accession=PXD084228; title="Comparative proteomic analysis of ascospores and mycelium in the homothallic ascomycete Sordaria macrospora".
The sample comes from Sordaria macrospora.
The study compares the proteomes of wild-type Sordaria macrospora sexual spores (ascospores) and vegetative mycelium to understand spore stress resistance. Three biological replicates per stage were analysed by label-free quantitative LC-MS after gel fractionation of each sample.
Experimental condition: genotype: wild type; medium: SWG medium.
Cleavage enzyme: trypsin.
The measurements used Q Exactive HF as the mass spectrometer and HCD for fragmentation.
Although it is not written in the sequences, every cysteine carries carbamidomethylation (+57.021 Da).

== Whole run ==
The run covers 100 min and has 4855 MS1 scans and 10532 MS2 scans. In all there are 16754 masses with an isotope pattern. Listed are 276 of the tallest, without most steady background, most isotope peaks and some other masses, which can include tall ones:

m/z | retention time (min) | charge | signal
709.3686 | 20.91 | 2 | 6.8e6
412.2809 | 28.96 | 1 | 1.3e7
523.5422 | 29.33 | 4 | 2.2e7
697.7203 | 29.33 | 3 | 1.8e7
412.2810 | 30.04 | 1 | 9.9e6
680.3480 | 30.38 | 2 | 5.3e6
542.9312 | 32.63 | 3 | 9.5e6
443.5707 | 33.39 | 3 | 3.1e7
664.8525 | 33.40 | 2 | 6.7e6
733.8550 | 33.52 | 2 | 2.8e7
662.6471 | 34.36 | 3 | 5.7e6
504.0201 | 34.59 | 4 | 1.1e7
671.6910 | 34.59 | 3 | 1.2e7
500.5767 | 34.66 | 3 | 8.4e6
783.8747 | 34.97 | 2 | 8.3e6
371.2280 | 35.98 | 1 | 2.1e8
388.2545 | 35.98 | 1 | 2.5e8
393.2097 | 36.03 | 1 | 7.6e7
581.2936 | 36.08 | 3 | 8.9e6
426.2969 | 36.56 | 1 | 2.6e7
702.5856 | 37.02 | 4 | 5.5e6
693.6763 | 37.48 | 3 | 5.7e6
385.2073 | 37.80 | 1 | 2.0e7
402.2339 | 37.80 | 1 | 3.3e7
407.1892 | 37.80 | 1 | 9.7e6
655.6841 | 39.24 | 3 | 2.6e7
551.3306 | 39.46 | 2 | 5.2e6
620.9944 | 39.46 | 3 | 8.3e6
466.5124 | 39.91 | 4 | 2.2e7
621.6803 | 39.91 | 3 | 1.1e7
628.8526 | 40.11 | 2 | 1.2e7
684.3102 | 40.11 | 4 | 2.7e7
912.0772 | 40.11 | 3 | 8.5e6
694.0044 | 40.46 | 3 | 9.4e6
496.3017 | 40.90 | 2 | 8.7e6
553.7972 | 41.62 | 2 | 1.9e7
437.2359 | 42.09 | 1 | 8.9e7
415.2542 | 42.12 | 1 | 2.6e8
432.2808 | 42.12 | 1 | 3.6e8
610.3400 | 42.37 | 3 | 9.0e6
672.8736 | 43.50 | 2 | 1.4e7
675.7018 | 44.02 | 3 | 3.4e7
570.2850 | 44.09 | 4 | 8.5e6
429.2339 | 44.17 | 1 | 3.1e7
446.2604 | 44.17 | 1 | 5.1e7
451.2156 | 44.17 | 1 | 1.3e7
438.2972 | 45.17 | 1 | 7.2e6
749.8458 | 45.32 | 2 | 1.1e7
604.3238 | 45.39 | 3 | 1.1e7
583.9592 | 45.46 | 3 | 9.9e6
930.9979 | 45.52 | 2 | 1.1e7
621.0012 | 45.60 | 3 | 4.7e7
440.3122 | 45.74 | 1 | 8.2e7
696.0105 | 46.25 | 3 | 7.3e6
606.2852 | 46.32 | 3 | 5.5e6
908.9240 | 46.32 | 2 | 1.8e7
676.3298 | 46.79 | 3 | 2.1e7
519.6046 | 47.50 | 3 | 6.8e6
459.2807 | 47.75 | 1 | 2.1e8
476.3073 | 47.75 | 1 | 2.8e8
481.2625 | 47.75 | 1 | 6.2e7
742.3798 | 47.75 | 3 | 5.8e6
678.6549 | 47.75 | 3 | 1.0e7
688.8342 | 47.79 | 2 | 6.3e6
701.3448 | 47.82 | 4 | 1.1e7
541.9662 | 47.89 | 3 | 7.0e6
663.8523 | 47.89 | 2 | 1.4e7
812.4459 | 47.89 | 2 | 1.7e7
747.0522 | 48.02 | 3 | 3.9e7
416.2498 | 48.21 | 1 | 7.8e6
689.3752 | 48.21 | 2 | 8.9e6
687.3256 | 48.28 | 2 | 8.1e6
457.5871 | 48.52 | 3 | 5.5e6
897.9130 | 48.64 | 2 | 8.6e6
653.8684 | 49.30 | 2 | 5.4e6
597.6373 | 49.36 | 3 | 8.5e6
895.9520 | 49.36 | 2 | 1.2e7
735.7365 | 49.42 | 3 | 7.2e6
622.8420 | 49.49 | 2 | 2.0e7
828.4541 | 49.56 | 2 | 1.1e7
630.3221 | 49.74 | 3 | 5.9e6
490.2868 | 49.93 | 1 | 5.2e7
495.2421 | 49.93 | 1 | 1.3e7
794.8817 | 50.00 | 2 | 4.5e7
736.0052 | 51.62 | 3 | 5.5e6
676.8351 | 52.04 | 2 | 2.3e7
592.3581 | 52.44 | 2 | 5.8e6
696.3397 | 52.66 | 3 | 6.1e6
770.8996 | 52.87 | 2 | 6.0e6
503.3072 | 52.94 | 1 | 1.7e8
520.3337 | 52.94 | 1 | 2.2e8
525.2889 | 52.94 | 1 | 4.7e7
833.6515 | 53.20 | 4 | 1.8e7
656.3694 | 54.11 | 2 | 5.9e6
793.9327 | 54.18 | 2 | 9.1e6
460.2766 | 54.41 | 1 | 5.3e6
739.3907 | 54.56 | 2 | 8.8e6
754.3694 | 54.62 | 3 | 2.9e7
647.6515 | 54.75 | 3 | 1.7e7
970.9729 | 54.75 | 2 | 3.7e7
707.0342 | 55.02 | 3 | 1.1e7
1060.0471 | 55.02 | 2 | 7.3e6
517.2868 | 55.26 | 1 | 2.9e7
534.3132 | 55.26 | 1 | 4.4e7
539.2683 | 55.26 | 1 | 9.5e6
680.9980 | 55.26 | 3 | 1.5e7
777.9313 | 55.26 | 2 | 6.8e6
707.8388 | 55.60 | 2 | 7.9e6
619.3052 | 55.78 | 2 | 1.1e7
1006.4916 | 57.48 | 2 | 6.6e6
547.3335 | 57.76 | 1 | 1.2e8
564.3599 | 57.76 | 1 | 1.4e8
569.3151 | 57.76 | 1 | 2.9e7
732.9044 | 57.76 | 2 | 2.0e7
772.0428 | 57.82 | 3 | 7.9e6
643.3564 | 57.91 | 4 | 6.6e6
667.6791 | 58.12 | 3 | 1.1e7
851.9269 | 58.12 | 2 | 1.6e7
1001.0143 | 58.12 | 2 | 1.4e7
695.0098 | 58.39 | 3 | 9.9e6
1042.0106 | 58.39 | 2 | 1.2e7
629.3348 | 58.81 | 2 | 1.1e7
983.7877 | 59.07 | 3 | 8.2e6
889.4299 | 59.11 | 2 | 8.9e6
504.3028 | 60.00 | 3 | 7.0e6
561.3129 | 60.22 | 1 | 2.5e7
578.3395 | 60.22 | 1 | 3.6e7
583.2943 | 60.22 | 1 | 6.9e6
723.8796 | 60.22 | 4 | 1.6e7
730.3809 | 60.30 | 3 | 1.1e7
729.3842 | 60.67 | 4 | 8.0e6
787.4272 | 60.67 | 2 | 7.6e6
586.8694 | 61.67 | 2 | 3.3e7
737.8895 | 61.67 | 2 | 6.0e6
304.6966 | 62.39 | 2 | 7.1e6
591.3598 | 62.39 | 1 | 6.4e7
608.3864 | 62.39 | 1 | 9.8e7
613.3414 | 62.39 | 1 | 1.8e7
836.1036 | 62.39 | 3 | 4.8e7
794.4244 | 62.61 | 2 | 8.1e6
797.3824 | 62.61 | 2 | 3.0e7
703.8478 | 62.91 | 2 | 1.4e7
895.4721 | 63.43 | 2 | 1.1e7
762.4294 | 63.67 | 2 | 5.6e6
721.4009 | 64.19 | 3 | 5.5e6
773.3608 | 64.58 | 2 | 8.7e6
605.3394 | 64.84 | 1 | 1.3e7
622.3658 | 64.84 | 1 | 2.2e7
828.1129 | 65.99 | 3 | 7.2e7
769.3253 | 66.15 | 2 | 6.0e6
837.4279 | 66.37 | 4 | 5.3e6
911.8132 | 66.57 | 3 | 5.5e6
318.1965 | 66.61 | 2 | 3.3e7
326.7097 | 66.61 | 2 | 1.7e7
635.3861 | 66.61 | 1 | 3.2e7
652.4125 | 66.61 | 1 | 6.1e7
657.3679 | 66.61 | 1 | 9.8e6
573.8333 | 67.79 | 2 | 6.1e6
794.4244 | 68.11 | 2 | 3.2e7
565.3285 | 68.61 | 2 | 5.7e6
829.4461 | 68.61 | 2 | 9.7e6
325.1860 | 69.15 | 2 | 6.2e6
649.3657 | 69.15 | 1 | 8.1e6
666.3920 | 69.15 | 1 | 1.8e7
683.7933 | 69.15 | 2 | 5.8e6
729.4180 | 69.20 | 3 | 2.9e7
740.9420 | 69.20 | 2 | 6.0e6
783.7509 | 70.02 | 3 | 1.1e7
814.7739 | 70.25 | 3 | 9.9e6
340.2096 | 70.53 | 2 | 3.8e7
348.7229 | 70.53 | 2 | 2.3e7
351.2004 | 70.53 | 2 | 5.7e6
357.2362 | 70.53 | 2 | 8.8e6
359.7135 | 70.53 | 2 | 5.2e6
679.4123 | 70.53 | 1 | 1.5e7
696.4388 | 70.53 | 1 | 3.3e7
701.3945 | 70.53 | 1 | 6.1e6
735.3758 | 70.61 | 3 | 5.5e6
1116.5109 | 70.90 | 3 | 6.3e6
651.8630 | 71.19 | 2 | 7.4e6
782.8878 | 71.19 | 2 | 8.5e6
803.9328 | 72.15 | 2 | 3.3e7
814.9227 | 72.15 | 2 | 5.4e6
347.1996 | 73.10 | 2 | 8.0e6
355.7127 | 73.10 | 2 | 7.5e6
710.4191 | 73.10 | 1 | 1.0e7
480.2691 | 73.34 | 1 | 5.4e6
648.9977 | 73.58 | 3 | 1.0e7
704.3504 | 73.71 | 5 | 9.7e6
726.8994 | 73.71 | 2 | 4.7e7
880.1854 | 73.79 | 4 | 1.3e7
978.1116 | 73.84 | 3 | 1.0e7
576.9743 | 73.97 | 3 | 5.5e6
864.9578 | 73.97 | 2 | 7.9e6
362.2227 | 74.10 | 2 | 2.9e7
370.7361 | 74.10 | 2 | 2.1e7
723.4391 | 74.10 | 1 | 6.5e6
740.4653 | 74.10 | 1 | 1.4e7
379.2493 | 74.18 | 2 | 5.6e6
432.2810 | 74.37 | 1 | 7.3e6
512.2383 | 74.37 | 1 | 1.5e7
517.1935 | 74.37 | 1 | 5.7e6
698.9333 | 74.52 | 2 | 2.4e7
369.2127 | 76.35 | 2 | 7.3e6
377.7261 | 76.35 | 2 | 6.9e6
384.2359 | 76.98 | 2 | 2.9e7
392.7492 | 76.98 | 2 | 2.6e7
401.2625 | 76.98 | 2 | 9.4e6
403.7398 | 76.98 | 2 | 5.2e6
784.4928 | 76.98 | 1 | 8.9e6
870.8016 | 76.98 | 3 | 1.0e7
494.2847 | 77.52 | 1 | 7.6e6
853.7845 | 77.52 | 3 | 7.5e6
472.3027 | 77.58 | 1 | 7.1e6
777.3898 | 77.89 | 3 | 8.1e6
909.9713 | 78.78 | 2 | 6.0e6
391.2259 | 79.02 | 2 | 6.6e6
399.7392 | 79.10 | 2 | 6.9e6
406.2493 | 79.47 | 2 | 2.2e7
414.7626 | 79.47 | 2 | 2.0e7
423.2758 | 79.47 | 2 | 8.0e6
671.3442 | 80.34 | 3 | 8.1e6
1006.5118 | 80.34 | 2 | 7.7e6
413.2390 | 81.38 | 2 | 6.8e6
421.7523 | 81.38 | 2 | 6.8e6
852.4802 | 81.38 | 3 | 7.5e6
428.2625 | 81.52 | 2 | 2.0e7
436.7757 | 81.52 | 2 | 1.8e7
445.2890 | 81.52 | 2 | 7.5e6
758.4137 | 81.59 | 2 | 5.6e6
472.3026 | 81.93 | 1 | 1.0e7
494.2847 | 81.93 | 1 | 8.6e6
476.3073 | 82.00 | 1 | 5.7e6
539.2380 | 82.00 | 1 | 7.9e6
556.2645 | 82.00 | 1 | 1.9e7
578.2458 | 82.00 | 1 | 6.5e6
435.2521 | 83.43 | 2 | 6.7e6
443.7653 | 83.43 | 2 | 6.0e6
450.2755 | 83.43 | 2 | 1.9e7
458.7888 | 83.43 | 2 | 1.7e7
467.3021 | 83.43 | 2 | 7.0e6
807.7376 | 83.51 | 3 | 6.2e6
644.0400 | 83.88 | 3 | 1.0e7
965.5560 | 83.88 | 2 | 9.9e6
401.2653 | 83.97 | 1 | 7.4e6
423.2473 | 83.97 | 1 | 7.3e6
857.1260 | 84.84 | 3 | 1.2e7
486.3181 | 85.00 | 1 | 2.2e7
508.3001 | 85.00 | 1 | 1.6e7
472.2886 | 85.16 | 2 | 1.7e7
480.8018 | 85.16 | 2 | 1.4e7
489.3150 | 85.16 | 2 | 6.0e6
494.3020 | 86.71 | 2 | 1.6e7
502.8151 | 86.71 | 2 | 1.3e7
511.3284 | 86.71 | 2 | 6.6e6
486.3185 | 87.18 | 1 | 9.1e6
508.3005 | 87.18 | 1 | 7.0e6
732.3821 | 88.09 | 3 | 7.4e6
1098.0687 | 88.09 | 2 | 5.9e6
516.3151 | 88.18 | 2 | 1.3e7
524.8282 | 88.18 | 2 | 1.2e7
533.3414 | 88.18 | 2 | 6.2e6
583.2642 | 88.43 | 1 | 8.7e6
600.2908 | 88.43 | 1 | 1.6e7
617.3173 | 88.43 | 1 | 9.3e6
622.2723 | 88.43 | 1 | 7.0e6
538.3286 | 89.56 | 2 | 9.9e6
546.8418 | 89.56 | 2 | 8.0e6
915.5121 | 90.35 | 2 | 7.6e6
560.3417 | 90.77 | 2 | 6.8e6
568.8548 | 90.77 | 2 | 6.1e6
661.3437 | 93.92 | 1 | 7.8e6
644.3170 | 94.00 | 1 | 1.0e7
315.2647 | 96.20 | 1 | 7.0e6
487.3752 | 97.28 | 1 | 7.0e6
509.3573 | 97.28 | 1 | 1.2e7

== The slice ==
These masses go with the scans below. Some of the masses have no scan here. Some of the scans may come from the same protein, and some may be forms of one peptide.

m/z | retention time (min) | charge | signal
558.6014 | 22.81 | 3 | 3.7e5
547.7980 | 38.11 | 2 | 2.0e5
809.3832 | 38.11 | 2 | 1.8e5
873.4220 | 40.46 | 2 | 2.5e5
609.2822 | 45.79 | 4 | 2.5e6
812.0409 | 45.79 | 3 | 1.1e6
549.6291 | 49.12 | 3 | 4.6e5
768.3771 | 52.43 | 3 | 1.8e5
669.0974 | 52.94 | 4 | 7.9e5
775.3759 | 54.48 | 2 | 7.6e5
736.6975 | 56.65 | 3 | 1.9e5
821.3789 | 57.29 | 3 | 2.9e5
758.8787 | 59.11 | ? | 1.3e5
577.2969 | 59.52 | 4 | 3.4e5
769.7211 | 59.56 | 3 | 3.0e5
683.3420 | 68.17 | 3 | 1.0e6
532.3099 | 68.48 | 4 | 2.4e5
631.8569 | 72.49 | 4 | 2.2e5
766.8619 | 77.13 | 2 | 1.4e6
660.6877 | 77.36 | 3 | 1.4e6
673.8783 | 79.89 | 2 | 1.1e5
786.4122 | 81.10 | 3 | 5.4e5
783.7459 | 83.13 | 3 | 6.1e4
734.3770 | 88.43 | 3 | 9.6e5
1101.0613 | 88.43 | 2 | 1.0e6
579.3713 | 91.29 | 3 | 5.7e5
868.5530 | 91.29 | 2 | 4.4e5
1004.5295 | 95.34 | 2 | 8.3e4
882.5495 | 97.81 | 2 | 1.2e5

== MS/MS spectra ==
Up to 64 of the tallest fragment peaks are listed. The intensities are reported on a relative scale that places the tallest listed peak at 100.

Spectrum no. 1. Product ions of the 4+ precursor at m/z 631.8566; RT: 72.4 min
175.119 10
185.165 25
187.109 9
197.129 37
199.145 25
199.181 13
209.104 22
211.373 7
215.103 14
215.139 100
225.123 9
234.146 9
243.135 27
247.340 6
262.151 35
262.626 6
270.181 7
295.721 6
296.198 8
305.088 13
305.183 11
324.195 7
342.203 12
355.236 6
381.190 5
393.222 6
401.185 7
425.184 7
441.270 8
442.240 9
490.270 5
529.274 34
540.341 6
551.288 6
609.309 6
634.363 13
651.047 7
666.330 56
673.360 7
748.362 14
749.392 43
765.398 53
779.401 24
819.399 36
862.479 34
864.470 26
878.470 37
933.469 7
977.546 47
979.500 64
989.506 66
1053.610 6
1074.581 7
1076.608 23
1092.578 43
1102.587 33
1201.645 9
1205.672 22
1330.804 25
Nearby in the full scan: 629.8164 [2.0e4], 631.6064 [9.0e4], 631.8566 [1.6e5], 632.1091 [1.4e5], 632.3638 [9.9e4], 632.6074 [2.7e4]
Ion assignments: a2 (215.139) | b10-H2O (989.506) | y9 (979.500) | y6 (666.330) | y7 (765.398) | y10 (1092.578) | b8-H2O (819.399) | y5 (529.274) | b11-H2O (1102.587) | b2 (243.135) | y8 (864.470) | VV internal (199.145) | y11 (1205.672) | AH internal (209.104) | VD internal (215.103) | b7-H2O (748.362) | b3 (342.203) | y3 (305.183) | VD-CO internal (187.109) | y4 (442.240) | y2 (234.146) | b2-H2O (225.123) | b12-H2O (1201.645) | VLLD internal (441.270) | y10-H2O (1074.581) | b3-H2O (324.195) | GIV internal (270.181) | AHAL internal (393.222) | ALGI internal (355.236) | TAHA internal (381.190)
Suggested sequence: ELVDTAHALGIVVLLDVVHSHASK as its M+1 isotope
Confidence: 99%

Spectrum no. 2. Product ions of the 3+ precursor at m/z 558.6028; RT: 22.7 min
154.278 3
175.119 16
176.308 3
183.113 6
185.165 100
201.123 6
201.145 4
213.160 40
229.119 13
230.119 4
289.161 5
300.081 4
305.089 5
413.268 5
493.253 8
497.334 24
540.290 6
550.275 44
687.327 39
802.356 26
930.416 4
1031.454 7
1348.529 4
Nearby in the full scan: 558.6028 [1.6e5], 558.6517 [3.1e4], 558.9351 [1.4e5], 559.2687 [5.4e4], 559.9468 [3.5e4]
Ion assignments: a2 (185.165) | y5 (550.275) | b2 (213.160) | y6 (687.327) | y7 (802.356) | y1 (175.119) | LD internal (229.119) | y4 (493.253) | y9 (1031.454) | LD-CO internal (201.123) | y2 (289.161) | y12 (1348.529) | y8 (930.416)
Suggested sequence: IVLDSDTQDHGGFNR
Confidence: 99%

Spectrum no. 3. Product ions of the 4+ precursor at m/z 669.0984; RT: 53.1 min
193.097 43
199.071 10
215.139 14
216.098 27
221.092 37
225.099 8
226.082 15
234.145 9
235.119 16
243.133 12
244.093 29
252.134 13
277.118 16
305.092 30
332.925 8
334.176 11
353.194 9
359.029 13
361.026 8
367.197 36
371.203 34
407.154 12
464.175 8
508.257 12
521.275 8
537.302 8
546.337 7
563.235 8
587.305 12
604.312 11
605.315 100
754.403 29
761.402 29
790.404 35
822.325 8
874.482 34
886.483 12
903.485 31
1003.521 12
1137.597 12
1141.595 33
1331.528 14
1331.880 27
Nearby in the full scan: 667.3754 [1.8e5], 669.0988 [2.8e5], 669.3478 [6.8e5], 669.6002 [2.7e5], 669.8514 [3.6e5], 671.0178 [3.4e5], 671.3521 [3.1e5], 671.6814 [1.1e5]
Ion assignments: y5 (605.315) | YG-CO internal (193.097) | YG internal (221.092) | PPTA internal (367.197) | y3 (371.203) | y11 (1141.595) | b2 (244.093) | y15++ (754.403) | a2 (216.098) | PH internal (235.119) | FE internal (277.118) | b2-H2O (226.082) | IT internal (215.139) | EI internal (243.133) | y8 (886.483) | y4 (508.257) | y5-H2O (587.305) | b3 (407.154) | y3-H2O (353.194) | y2 (234.145) | b5 (563.235) | b7-NH3 (822.325) | HS internal (225.099) | b4 (464.175) | PGTPAI internal (537.302)
Suggested sequence: NEYGVFEITIPPTAPGTPAIPHHSK
Confidence: 90%

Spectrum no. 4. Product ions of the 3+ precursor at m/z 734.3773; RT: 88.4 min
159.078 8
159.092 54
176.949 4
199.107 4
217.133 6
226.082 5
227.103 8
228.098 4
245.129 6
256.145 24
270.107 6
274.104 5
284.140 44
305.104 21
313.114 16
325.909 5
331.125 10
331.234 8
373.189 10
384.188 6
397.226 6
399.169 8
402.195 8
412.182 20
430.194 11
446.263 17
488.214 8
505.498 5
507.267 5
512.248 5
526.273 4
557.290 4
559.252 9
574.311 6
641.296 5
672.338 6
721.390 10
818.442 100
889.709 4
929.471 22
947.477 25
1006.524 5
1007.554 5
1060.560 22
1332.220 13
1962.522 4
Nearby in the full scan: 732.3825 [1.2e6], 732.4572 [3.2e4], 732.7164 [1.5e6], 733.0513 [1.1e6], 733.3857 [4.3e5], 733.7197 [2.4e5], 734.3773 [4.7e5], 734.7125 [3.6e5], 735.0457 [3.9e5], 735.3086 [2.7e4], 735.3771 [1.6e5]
Ion assignments: y7 (818.442) | imm(W) (159.092) | PW internal (284.140) | y8 (947.477) | PW-CO internal (256.145) | y9 (1060.560) | y8-H2O (929.471) | b5-H2O (412.182) | y4 (446.263) | b4-H2O (313.114) | b5 (430.194) | y6 (721.390) | PFQ internal (373.189) | b4 (331.125) | PFQDA internal (559.252) | PFQD internal (488.214) | EP internal (227.103) | DPW internal (399.169) | y3 (331.234) | GT internal (159.078) | PWL internal (397.226) | PF internal (245.129) | PFQDAL internal (672.338) | PF-CO internal (217.133) | IDPW internal (512.248) | b3 (274.104) | y18-NH3++ (1006.524) | EP-CO internal (199.107) | y5-NH3 (557.290)
Suggested sequence: DGTGVLSIDPWLEPFQDALK
Confidence: 99%

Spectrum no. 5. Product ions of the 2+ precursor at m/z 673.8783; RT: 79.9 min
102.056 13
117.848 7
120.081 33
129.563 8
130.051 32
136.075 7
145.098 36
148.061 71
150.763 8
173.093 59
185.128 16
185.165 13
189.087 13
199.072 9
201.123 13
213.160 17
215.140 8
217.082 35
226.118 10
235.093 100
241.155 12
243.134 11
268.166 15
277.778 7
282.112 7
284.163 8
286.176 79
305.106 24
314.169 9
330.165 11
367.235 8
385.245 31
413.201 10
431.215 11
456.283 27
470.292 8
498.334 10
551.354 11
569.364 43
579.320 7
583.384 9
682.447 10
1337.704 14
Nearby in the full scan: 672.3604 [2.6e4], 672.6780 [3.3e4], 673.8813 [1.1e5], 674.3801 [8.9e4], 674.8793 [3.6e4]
Ion assignments: y2 (235.093) | b3 (286.176) | y1 (148.061) | b2 (173.093) | b6 (569.364) | a2 (145.098) | y2-H2O (217.082) | y1-H2O (130.051) | b4 (385.245) | IV internal (213.160) | AI internal (185.128) | b3-H2O (268.166) | imm(E) (102.056) | LS internal (201.123) | ST internal (189.087) | IV-CO internal (185.165) | b6-H2O (551.354) | LE internal (243.134) | y4-H2O (431.215) | y3-H2O (330.165) | b5 (498.334) | b7 (682.447) | ALE internal (314.169) | TL internal (215.140) | b4-H2O (367.235)
Suggested sequence: TAIVLALESTLSE
Confidence: 99%

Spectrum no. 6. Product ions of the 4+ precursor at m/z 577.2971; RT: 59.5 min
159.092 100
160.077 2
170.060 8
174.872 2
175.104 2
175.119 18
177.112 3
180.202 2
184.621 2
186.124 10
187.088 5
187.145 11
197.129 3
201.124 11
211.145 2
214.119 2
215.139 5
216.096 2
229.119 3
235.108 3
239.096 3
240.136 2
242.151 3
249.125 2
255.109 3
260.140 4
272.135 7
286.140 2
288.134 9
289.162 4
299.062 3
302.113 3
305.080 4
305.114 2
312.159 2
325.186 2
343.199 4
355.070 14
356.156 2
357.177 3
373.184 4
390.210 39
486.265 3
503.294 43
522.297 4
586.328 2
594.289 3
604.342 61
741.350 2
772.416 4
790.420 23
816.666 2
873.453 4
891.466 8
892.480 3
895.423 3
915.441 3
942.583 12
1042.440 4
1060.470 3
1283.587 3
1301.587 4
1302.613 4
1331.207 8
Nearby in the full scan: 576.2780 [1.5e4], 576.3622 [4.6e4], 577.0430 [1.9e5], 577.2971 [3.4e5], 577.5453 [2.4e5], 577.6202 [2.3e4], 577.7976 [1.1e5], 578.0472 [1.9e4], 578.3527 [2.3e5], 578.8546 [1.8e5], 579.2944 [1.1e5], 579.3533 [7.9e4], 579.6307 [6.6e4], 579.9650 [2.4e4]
Ion assignments: imm(W) (159.092) | y5 (604.342) | y4 (503.294) | y3 (390.210) | y6 (790.420) | y1 (175.119) | DI-CO internal (201.124) | IT-CO internal (187.145) | TW internal (288.134) | y7 (891.466) | y2-NH3 (272.135) | IT internal (215.139) | y3-NH3 (373.184) | TW-CO internal (260.140) | y7-H2O (873.453) | y2 (289.162) | y6-H2O (772.416) | GAIT internal (343.199) | b8-H2O (1042.440) | IT-H2O internal (197.129) | IGA internal (242.151) | DI internal (229.119) | WD internal (302.113) | b11-H2O (1283.587) | y4-NH3 (486.265) | DIGA internal (357.177) | b2-H2O (240.136) | y5-H2O (586.328) | b3-H2O++ (184.621) | TN internal (216.096) | DIG internal (286.140)
Suggested sequence: EKKDEEWDIGAITWTLTNR as its M+1 isotope
Confidence: 99%

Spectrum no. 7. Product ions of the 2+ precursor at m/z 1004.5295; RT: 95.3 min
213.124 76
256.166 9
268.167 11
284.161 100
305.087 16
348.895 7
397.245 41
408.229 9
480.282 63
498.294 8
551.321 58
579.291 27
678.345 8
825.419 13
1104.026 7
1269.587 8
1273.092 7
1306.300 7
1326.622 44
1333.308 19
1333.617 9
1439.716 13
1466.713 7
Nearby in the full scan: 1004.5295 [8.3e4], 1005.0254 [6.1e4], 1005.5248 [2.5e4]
Ion assignments: b3 (284.161) | b2 (213.124) | b5-H2O (480.282) | b6-H2O (551.321) | y12 (1326.622) | b4 (397.245) | y5 (579.291) | y7 (825.419) | y13 (1439.716) | a3 (256.166) | y3 (408.229) | y6 (678.345) | b5 (498.294) | y11 (1269.587)
Suggested sequence: (fo)-LAAITALGDSLEFVGNNFK
Confidence: 90%

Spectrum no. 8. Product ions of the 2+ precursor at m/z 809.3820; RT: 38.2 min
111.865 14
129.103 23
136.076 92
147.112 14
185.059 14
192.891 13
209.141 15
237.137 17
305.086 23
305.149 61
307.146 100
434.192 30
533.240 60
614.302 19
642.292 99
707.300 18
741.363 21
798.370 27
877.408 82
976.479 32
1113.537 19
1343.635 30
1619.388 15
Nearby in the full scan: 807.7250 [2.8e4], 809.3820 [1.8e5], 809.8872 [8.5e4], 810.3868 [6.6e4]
Ion assignments: y2 (307.146) | b5 (642.292) | imm(Y) (136.076) | y8 (877.408) | b2 (305.149) | y4 (533.240) | y9 (976.479) | b3 (434.192) | b7 (798.370) | y1-H2O (129.103) | b6 (741.363) | y10 (1113.537) | y6 (707.300) | HV internal (237.137) | HV-CO internal (209.141) | y1 (147.112)
Suggested sequence: (fo)-IYEAHVGISSPECK
Confidence: 85%
Other possibilities: something unlisted (confidence 15%)

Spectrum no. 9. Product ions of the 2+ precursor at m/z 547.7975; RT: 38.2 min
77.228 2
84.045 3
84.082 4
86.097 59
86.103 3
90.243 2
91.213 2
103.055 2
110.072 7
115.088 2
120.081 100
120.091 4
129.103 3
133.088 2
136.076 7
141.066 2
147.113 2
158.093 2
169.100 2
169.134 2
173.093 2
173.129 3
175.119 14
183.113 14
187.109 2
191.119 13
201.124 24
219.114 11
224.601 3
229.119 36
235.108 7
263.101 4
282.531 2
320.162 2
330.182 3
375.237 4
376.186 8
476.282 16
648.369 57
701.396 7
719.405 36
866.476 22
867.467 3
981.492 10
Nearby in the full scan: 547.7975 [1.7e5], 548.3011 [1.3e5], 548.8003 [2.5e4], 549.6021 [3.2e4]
Ion assignments: imm(F) (120.081) | imm(L/I) (86.097) | y6 (648.369) | y7 (719.405) | b2 (229.119) | a2 (201.124) | y8 (866.476) | y4 (476.282) | y1 (175.119) | FA-CO internal (191.119) | FA internal (219.114) | y9 (981.492) | b3 (376.186) | y7-H2O (701.396) | DF-CO internal (235.108) | DF internal (263.101) | y3 (375.237) | AT internal (173.093) | y1-NH3 (158.093) | FAT internal (320.162)
Suggested sequence: LDFATATSIR
Confidence: 99%

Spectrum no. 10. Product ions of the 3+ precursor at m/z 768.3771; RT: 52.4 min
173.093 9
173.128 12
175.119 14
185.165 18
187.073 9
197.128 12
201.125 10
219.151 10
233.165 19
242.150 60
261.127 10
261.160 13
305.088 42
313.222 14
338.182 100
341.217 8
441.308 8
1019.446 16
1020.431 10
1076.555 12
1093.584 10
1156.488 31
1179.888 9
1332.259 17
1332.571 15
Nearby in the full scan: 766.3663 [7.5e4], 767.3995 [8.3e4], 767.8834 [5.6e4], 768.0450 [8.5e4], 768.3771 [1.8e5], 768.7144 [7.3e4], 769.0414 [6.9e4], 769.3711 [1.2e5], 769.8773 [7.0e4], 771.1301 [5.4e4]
Ion assignments: y2 (338.182) | b3 (242.150) | FI-CO internal (233.165) | y8 (1019.446) | a4 (313.222) | y1 (175.119) | FI internal (261.160) | b4 (341.217)
Suggested sequence: AGLVFIFNFHHTNSYTDYR as its M+1 isotope
Confidence: 85%
Other possibilities: something unlisted (confidence 15%)

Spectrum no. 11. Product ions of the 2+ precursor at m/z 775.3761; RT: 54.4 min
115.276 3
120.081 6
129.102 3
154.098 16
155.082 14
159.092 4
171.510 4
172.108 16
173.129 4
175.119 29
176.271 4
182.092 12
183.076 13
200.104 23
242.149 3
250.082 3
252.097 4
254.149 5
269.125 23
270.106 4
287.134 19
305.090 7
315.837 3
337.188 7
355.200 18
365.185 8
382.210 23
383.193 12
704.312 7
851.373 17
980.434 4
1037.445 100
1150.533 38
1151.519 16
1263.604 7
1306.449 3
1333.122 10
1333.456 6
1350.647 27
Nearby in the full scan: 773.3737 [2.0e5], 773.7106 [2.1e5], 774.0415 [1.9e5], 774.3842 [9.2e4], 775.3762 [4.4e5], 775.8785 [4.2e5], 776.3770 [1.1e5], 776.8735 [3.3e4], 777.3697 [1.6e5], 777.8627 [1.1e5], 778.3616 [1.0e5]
Ion assignments: y8 (1037.445) | y9 (1150.533) | y1 (175.119) | y11 (1350.647) | b4-H2O (382.210) | b3-H2O (269.125) | b2 (200.104) | b3 (287.134) | y6 (851.373) | a2 (172.108) | b2-NH3 (183.076) | b2-H2O (182.092) | b4-NH3 (383.193) | y10 (1263.604) | y5 (704.312) | imm(F) (120.081) | b3-NH3 (270.106) | imm(W) (159.092) | y7 (980.434)
Suggested sequence: QASLIGEFNNWDR
Confidence: 99%

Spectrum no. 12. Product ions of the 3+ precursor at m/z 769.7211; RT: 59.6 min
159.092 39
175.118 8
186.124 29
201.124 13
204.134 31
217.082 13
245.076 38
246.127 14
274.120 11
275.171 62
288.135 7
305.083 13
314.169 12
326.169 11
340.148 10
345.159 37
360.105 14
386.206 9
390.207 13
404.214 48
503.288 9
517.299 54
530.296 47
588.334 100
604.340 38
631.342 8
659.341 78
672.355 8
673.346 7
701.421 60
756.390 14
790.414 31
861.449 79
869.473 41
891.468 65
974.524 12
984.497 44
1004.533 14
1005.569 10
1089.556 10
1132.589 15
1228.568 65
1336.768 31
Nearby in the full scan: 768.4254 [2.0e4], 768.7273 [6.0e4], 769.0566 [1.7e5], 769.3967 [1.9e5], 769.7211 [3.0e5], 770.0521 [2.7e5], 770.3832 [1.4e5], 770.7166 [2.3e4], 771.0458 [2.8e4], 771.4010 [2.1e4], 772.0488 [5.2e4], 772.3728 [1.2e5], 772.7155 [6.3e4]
Ion assignments: y7 (891.468) | imm(W) (159.092) | y5 (604.340) | y6 (790.414) | y10 (1132.589) | y8 (1004.533) | y3 (390.207) | y4 (503.288) | y12-NH3++ (672.355) | y1 (175.118)
Suggested sequence: EKKDEEWDIGAITWTLTNR as its M+2 isotope
Confidence: 90%

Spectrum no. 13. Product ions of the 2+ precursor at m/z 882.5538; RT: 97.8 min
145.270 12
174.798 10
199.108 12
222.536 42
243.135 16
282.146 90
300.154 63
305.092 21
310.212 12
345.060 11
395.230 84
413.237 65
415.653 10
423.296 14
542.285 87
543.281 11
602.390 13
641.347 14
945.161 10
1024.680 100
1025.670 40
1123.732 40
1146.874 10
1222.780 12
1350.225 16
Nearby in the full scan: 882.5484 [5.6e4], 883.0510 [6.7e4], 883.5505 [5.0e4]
Ion assignments: y9 (1024.680) | b3-H2O (282.146) | b5 (542.285) | b4-H2O (395.230) | b4 (413.237) | b3 (300.154) | y10 (1123.732) | LE internal (243.135) | PVLL internal (423.296) | b6 (641.347) | y5 (602.390) | PVL internal (310.212) | b2 (199.108)
Suggested sequence: (fo)-VATLEVVPVLLQLLTK
Confidence: 40%
Other possibilities: something unlisted (confidence 60%)

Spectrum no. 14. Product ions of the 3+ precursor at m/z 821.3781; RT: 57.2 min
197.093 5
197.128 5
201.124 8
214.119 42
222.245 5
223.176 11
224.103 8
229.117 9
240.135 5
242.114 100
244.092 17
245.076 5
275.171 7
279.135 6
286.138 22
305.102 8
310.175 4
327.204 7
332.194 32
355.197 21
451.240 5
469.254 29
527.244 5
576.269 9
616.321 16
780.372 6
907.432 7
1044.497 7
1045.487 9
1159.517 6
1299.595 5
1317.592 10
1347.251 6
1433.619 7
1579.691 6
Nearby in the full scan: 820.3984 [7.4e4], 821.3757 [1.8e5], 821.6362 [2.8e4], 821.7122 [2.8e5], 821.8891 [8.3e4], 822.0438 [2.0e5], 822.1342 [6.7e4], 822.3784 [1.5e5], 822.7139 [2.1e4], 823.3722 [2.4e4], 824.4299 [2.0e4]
Ion assignments: b2 (242.114) | a2 (214.119) | y4 (332.194) | y5 (469.254) | LDG internal (286.138) | b3 (355.197) | NE internal (244.092) | y6 (616.321) | y12 (1317.592) | LD internal (229.117) | b2-H2O (224.103) | y2-NH3 (201.124) | y8 (907.432) | a3 (327.204) | y9 (1044.497) | y3 (275.171) | y14 (1579.691) | y10 (1159.517) | y12-H2O (1299.595) | b5 (527.244)
Suggested sequence: (fo)-NVLDGLNEFDGTDHQYFHGGAK
Confidence: 85%
Other possibilities: something unlisted (confidence 15%)

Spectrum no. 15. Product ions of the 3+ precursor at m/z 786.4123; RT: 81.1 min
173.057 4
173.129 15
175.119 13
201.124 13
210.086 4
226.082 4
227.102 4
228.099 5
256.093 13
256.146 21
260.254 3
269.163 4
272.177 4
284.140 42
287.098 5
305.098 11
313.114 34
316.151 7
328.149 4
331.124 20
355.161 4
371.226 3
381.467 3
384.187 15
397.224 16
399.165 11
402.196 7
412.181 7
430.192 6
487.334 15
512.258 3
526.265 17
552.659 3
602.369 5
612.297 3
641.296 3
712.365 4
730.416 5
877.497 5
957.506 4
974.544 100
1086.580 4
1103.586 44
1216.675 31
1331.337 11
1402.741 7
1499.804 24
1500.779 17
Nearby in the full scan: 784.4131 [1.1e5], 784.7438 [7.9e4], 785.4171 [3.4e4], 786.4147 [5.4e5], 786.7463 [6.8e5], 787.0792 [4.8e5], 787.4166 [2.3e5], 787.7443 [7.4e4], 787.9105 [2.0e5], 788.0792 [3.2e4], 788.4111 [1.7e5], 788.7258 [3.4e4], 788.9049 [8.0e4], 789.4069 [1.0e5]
Against scan 4, the neutral mass is about 156.10 Da heavier. The peaks in common include scan 4's b4 and b5. Shifted by that mass: that scan's y3 to 487.334 (y4 here), y4 to 602.369 (y5 here), y6 to 877.497 (y7 here), y7 to 974.544 (y8 here), y8 to 1103.586 (y9 here).
Ion assignments: y8 (974.544) | y9 (1103.586) | PW internal (284.140) | b4-H2O (313.114) | y10 (1216.675) | y12 (1499.804) | PW-CO internal (256.146) | b4 (331.124) | PWLE internal (526.265) | PWL internal (397.224) | LS-CO internal (173.129) | y4 (487.334) | b3-H2O (256.093) | LS internal (201.124) | y1 (175.119) | DPW internal (399.165) | y11 (1402.741) | SID internal (316.151) | b5-H2O (412.181) | b5 (430.192) | y7 (877.497) | y6 (730.416) | y5 (602.369) | b2 (173.057) | y8-NH3 (957.506) | EP internal (227.102) | b7-H2O (612.297)
Suggested sequence: DGTGVLSIDPWLEPFQDALKR
Confidence: 99%

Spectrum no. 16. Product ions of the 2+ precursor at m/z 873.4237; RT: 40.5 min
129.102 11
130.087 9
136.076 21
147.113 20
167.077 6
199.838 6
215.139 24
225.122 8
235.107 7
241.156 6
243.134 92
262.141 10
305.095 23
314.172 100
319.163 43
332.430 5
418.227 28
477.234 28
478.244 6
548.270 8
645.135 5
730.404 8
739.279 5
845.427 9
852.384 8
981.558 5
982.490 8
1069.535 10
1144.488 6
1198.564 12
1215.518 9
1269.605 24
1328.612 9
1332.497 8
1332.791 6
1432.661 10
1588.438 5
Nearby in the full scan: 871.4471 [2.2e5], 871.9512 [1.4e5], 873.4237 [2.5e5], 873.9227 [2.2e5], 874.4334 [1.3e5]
Ion assignments: b3 (314.172) | b2 (243.134) | y3 (319.163) | y4 (418.227) | b4 (477.234) | a2 (215.139) | y12 (1269.605) | imm(Y) (136.076) | y1 (147.113) | y11 (1198.564) | y1-H2O (129.102) | y2 (262.141) | y10 (1069.535) | y13 (1432.661) | b11 (1215.518) | y8 (845.427) | y1-NH3 (130.087) | b12 (1328.612) | b5 (548.270) | y9 (982.490) | b2-H2O (225.122) | y7 (730.404) | AY internal (235.107) | b10 (1144.488)
Suggested sequence: (fo)-TIAYAESHDQALVGDK
Confidence: 85%
Other possibilities: something unlisted (confidence 15%)

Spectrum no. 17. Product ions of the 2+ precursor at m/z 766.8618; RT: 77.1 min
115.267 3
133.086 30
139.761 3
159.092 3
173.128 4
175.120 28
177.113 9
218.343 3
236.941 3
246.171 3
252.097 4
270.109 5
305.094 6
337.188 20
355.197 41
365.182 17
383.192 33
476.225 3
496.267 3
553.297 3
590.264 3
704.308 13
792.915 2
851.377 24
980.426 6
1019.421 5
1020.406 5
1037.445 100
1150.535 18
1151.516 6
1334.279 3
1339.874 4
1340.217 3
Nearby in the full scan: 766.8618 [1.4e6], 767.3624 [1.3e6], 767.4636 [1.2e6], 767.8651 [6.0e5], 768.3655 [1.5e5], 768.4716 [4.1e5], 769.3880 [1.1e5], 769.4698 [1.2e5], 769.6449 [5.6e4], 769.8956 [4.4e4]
Against scan 11, the neutral mass is about 17.03 Da lighter. Shared peaks include that scan's y1, y5, y6, y7, y8 and y9. Shifted by that mass: scan 11's b3 to 270.109.
Ion assignments: y8 (1037.445) | a4 (355.197) | b4 (383.192) | y1 (175.120) | y6 (851.377) | y9 (1150.535) | b4-H2O (365.182) | y5 (704.308) | y7 (980.426) | y8-NH3 (1020.406) | b3 (270.109) | y8-H2O (1019.421) | b3-H2O (252.097) | y3 (476.225) | b6 (553.297) | b5 (496.267) | y4 (590.264) | imm(W) (159.092)
Suggested sequence: (pyro)-QASLIGEFNNWDR
Confidence: 99%

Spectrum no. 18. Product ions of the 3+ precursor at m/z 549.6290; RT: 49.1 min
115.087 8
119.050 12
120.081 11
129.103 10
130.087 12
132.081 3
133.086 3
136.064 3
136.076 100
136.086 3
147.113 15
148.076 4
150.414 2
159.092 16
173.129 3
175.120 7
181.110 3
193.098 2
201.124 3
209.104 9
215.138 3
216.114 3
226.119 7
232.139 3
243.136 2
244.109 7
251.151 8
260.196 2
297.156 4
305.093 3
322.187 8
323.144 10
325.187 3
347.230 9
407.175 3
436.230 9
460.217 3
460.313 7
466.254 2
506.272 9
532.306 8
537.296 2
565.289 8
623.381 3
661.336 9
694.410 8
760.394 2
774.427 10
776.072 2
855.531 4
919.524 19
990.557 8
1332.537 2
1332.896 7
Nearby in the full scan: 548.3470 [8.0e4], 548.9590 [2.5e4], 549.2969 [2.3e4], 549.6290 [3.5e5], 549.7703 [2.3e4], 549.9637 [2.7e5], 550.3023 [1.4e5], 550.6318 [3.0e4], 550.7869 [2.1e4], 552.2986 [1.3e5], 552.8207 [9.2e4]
Ion assignments: imm(Y) (136.076) | y8 (919.524) | imm(W) (159.092) | y1 (147.113) | y1-NH3 (130.087) | y1-H2O (129.103) | y3 (347.230) | HA internal (209.104) | y9 (990.557) | LH internal (251.151) | LHA internal (322.187) | y6 (694.410) | GW internal (244.109) | PQ internal (226.119) | y4 (460.313) | APQ internal (297.156) | IS-CO internal (173.129) | IS internal (201.124) | PQAY internal (460.217) | y5 (623.381) | HA-CO internal (181.110) | b3 (407.175) | GW-CO internal (216.114) | y2 (260.196) | a2 (193.098)
Suggested sequence: YGWLHAPQAYISLK
Confidence: 99%

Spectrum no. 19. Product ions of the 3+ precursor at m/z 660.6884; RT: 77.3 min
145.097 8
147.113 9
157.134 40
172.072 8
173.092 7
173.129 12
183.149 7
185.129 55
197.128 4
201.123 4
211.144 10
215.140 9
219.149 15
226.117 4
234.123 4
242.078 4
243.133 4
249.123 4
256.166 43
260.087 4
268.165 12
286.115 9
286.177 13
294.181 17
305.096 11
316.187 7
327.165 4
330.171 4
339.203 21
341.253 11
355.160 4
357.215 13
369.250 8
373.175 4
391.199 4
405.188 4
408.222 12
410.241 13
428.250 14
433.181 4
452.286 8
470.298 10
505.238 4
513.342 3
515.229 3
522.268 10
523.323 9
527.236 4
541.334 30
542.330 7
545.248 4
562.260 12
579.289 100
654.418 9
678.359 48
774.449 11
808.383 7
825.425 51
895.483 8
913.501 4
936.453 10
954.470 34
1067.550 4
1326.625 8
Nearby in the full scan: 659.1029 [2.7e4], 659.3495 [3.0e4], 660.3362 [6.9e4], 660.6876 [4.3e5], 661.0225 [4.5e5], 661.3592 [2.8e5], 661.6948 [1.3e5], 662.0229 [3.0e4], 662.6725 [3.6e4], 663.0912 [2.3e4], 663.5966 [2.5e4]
Compared with scan 7, the neutral mass is about 28.00 Da lighter. Shared peaks include scan 7's y3, y5, y6, y7 and y12. Moved by the same mass: scan 7's b2 to 185.129, b3 to 256.166, b4 to 369.250, b5 to 470.298.
Ion assignments: y5 (579.289) | b2 (185.129) | y7 (825.425) | y6 (678.359) | b3 (256.166) | a2 (157.134) | y8 (954.470) | b6 (541.334) | y2 (294.181) | AAIT internal (357.215) | AIT internal (286.177) | AIT-H2O internal (268.165) | y5-NH3 (562.260) | y3 (408.222) | SL-CO internal (173.129) | a4 (341.253) | y4 (522.268) | y8-H2O (936.453) | b5 (470.298) | b6-H2O (523.323) | GNN internal (286.115) | y1 (147.113) | IT internal (215.140) | b7 (654.418) | y12 (1326.625) | GN internal (172.072) | b4 (369.250) | TA-CO internal (145.097) | b10-H2O (895.483) | b5-H2O (452.286) | TA internal (173.092) | GDS-H2O internal (242.078) | LE internal (243.133) | y3-NH3 (391.199) | b10 (913.501) | LGDS internal (373.175) | IT-H2O internal (197.128) | GNNF internal (433.181) | GDS internal (260.087) | y4-NH3 (505.238) | SL internal (201.123) | y9 (1067.550) | a6 (513.342)
Suggested sequence: LAAITALGDSLEFVGNNFK
Confidence: 99%

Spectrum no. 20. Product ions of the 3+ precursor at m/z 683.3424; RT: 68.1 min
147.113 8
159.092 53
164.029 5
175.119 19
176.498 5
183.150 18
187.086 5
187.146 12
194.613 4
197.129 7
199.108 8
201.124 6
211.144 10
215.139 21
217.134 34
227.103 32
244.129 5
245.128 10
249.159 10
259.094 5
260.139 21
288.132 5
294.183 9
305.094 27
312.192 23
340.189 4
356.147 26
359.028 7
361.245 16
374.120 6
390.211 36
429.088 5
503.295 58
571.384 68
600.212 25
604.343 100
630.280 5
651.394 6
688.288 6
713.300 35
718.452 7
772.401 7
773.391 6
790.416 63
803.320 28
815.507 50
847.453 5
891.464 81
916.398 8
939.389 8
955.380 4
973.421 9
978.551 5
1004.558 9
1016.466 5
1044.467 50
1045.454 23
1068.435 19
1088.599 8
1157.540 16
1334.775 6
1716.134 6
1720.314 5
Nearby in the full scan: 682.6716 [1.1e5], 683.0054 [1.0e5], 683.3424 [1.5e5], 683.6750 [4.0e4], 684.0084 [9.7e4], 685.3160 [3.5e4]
Ion assignments: y5 (604.343) | y7 (891.464) | y6 (790.416) | y4 (503.295) | imm(W) (159.092) | b9 (1044.467) | y3 (390.211) | b2-NH3 (227.103) | b6 (803.320) | b3-NH3 (356.147) | TW-CO internal (260.139) | IT internal (215.139) | y1 (175.119) | b10 (1157.540) | IT-CO internal (187.146) | y8 (1004.558) | b8 (973.421) | b7 (916.398) | y6-H2O (772.401) | IT-H2O internal (197.129) | b5 (688.288) | DEE internal (374.120) | y6-NH3 (773.391) | a9 (1016.466) | TW internal (288.132) | b2 (244.129) | EE internal (259.094) | b3++ (187.086)
Suggested sequence: KDEEWDIGAITWTLTNR
Confidence: 99%

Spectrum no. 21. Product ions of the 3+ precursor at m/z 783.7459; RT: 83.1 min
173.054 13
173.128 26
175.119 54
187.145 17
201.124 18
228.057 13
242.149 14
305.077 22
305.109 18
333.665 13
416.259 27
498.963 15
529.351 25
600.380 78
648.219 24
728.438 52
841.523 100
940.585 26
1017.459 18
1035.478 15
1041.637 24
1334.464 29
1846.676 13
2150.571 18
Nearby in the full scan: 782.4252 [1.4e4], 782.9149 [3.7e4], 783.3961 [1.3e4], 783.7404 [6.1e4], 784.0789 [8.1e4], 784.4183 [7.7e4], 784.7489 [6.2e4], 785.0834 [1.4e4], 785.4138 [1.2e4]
Ion assignments: y7 (841.523) | y5 (600.380) | y1 (175.119) | y6 (728.438) | y3 (416.259) | SL-CO internal (173.128) | y8 (940.585) | y9 (1041.637) | b9-H2O (1017.459) | SL internal (201.124) | a2 (187.145) | LQ internal (242.149)
Suggested sequence: ITLEDM(ox)QTSLCTVLQAIIQR
Confidence: 90%

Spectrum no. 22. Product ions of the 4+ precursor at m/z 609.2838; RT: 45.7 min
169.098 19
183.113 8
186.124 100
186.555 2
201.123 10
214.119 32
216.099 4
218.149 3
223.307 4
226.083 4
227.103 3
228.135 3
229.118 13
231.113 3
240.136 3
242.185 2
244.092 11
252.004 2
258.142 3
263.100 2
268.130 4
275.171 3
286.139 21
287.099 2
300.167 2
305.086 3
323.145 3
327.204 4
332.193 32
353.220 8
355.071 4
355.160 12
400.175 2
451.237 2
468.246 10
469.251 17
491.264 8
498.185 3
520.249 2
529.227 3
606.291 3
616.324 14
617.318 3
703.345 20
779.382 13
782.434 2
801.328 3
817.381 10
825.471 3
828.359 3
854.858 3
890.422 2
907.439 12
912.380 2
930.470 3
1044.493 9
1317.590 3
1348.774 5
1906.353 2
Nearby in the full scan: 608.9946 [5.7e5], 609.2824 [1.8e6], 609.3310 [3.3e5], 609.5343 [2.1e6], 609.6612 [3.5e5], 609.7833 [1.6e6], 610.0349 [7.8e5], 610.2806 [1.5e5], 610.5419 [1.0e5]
Relative to scan 14, the neutral mass is about 28.01 Da lighter. Shared peaks include that scan's y3, y4, y5, y6, y8, y9 and y12.
Ion assignments: a2 (186.124) | b2 (214.119) | y4 (332.193) | LDG internal (286.139) | y5 (469.251) | y6 (616.324) | LD internal (229.118) | y7 (779.382) | y8 (907.439) | NE internal (244.092) | y2-NH3 (201.123) | y9 (1044.493) | NE-H2O internal (226.083) | NE-CO internal (216.099) | b3 (327.204) | y3-NH3 (258.142) | y12 (1317.590) | LN internal (228.135) | y3 (275.171) | b15++ (828.359) | y2 (218.149) | y15++ (854.858) | HGGA internal (323.145) | FD internal (263.100) | y8-NH3 (890.422)
Suggested sequence: NVLDGLNEFDGTDHQYFHGGAK
Confidence: 99%

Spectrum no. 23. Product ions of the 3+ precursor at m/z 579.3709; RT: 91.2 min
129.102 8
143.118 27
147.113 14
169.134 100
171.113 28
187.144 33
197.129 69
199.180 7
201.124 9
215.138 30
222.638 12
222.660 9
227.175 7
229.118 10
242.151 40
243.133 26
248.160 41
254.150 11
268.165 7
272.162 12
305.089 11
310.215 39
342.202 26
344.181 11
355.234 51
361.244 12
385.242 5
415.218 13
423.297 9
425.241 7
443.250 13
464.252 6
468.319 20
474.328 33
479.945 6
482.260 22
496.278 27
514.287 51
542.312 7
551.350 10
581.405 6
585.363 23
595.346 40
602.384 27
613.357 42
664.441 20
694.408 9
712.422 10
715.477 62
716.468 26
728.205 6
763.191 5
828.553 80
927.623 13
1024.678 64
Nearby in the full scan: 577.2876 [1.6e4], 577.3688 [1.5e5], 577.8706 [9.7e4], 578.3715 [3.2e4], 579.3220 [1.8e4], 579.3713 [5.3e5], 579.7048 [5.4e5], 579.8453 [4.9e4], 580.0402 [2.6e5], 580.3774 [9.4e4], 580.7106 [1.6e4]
Ion assignments: VP-CO internal (169.134) | y7 (828.553) | VP internal (197.129) | y9 (1024.678) | y6 (715.477) | b5 (514.287) | LLQ internal (355.234) | b6 (613.357) | y2 (248.160) | b6-H2O (595.346) | LQ internal (242.151) | y4 (474.328) | TL-CO internal (187.144) | TL internal (215.138) | b2 (171.113) | a2 (143.118) | y5 (602.384) | b5-H2O (496.278) | LEV internal (342.202) | LE internal (243.133) | y5-NH3 (585.363) | PVLLQL internal (664.441) | LLQL internal (468.319) | y1 (147.113) | y8 (927.623) | ATLE internal (415.218) | TLEV internal (443.250) | y3 (361.244) | b3 (272.162) | TLE internal (344.181) | b3-H2O (254.150) | EV internal (229.118) | b7 (712.422) | b7-H2O (694.408) | PVLL internal (423.297) | EV-CO internal (201.124) | y1-H2O (129.102) | LL-CO internal (199.180) | LL internal (227.175) | EVVP internal (425.241) | b4 (385.242)
Suggested sequence: VATLEVVPVLLQLLTK
Confidence: 99%

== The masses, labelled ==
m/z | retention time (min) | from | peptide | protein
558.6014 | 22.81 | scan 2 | IVLDSDTQDHGGFNR | 1,4-alpha-glucan-branching enzyme (A0A8S8ZS78)
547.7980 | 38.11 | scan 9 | LDFATATSIR | Acetyl-CoA hydrolase (A0A8S8ZFY2)
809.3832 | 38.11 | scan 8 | (fo)-IYEAHVGISSPECK | 1,4-alpha-glucan-branching enzyme (A0A8S8ZS78)
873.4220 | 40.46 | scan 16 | (fo)-TIAYAESHDQALVGDK | 1,4-alpha-glucan-branching enzyme (A0A8S8ZS78)
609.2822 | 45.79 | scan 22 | NVLDGLNEFDGTDHQYFHGGAK | 1,4-alpha-glucan-branching enzyme (A0A8S8ZS78)
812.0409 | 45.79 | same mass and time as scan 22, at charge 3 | NVLDGLNEFDGTDHQYFHGGAK | 1,4-alpha-glucan-branching enzyme (A0A8S8ZS78)
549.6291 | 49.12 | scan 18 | YGWLHAPQAYISLK | 1,4-alpha-glucan-branching enzyme (A0A8S8ZS78)
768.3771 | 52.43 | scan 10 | AGLVFIFNFHHTNSYTDYR as its M+1 isotope | 1,4-alpha-glucan-branching enzyme (A0A8S8ZS78)
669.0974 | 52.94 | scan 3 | NEYGVFEITIPPTAPGTPAIPHHSK | 1,4-alpha-glucan-branching enzyme (A0A8S8ZS78)
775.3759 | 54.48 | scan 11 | QASLIGEFNNWDR | 1,4-alpha-glucan-branching enzyme (A0A8S8ZS78)
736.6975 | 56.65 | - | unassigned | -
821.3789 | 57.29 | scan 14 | (fo)-NVLDGLNEFDGTDHQYFHGGAK | 1,4-alpha-glucan-branching enzyme (A0A8S8ZS78)
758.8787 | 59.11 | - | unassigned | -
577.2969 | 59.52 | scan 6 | EKKDEEWDIGAITWTLTNR as its M+1 isotope | 1,4-alpha-glucan-branching enzyme (A0A8S8ZS78)
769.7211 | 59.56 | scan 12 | EKKDEEWDIGAITWTLTNR as its M+2 isotope | 1,4-alpha-glucan-branching enzyme (A0A8S8ZS78)
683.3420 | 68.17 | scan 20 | KDEEWDIGAITWTLTNR | 1,4-alpha-glucan-branching enzyme (A0A8S8ZS78)
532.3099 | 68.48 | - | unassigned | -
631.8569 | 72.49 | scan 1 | ELVDTAHALGIVVLLDVVHSHASK as its M+1 isotope | 1,4-alpha-glucan-branching enzyme (A0A8S8ZS78)
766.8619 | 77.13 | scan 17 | (pyro)-QASLIGEFNNWDR | 1,4-alpha-glucan-branching enzyme (A0A8S8ZS78)
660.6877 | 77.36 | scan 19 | LAAITALGDSLEFVGNNFK | Importin-95 (A0A8S8ZI08)
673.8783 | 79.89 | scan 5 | TAIVLALESTLSE | 1,4-alpha-glucan-branching enzyme (A0A8S8ZS78)
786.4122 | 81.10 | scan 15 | DGTGVLSIDPWLEPFQDALKR | 1,4-alpha-glucan-branching enzyme (A0A8S8ZS78)
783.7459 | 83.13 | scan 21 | ITLEDM(ox)QTSLCTVLQAIIQR | Importin-95 (A0A8S8ZI08)
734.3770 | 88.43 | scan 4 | DGTGVLSIDPWLEPFQDALK | 1,4-alpha-glucan-branching enzyme (A0A8S8ZS78)
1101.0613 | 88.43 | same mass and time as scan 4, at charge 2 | DGTGVLSIDPWLEPFQDALK | 1,4-alpha-glucan-branching enzyme (A0A8S8ZS78)
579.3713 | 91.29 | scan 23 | VATLEVVPVLLQLLTK | Importin-95 (A0A8S8ZI08)
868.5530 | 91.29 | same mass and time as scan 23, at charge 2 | VATLEVVPVLLQLLTK | Importin-95 (A0A8S8ZI08)
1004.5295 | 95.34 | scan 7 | (fo)-LAAITALGDSLEFVGNNFK | Importin-95 (A0A8S8ZI08)
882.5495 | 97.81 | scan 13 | (fo)-VATLEVVPVLLQLLTK (only a guess) | Importin-95 (A0A8S8ZI08), if the peptide is right

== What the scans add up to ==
- Scans 1, 2, 3, 4, 5, 6, 8, 10, 11, 12, 14, 15, 16, 17, 18, 20 and 22: 14 peptides of 1,4-alpha-glucan-branching enzyme (SMACR_04163, A0A8S8ZS78). These scans cover residues 27-47, 97-109, 117-141, 202-215, 274-319, 452-470, 476-491, 597-610, 622-640, 651-665 and 694-706 of its 706 residues.
- Scans 7, 19, 21 and 23: 3 peptides of Importin-95 (SMACR_05454, A0A8S8ZI08). These scans cover residues 199-217, 322-337 and 572-591 of its 876 residues. Scan 13 may belong here too.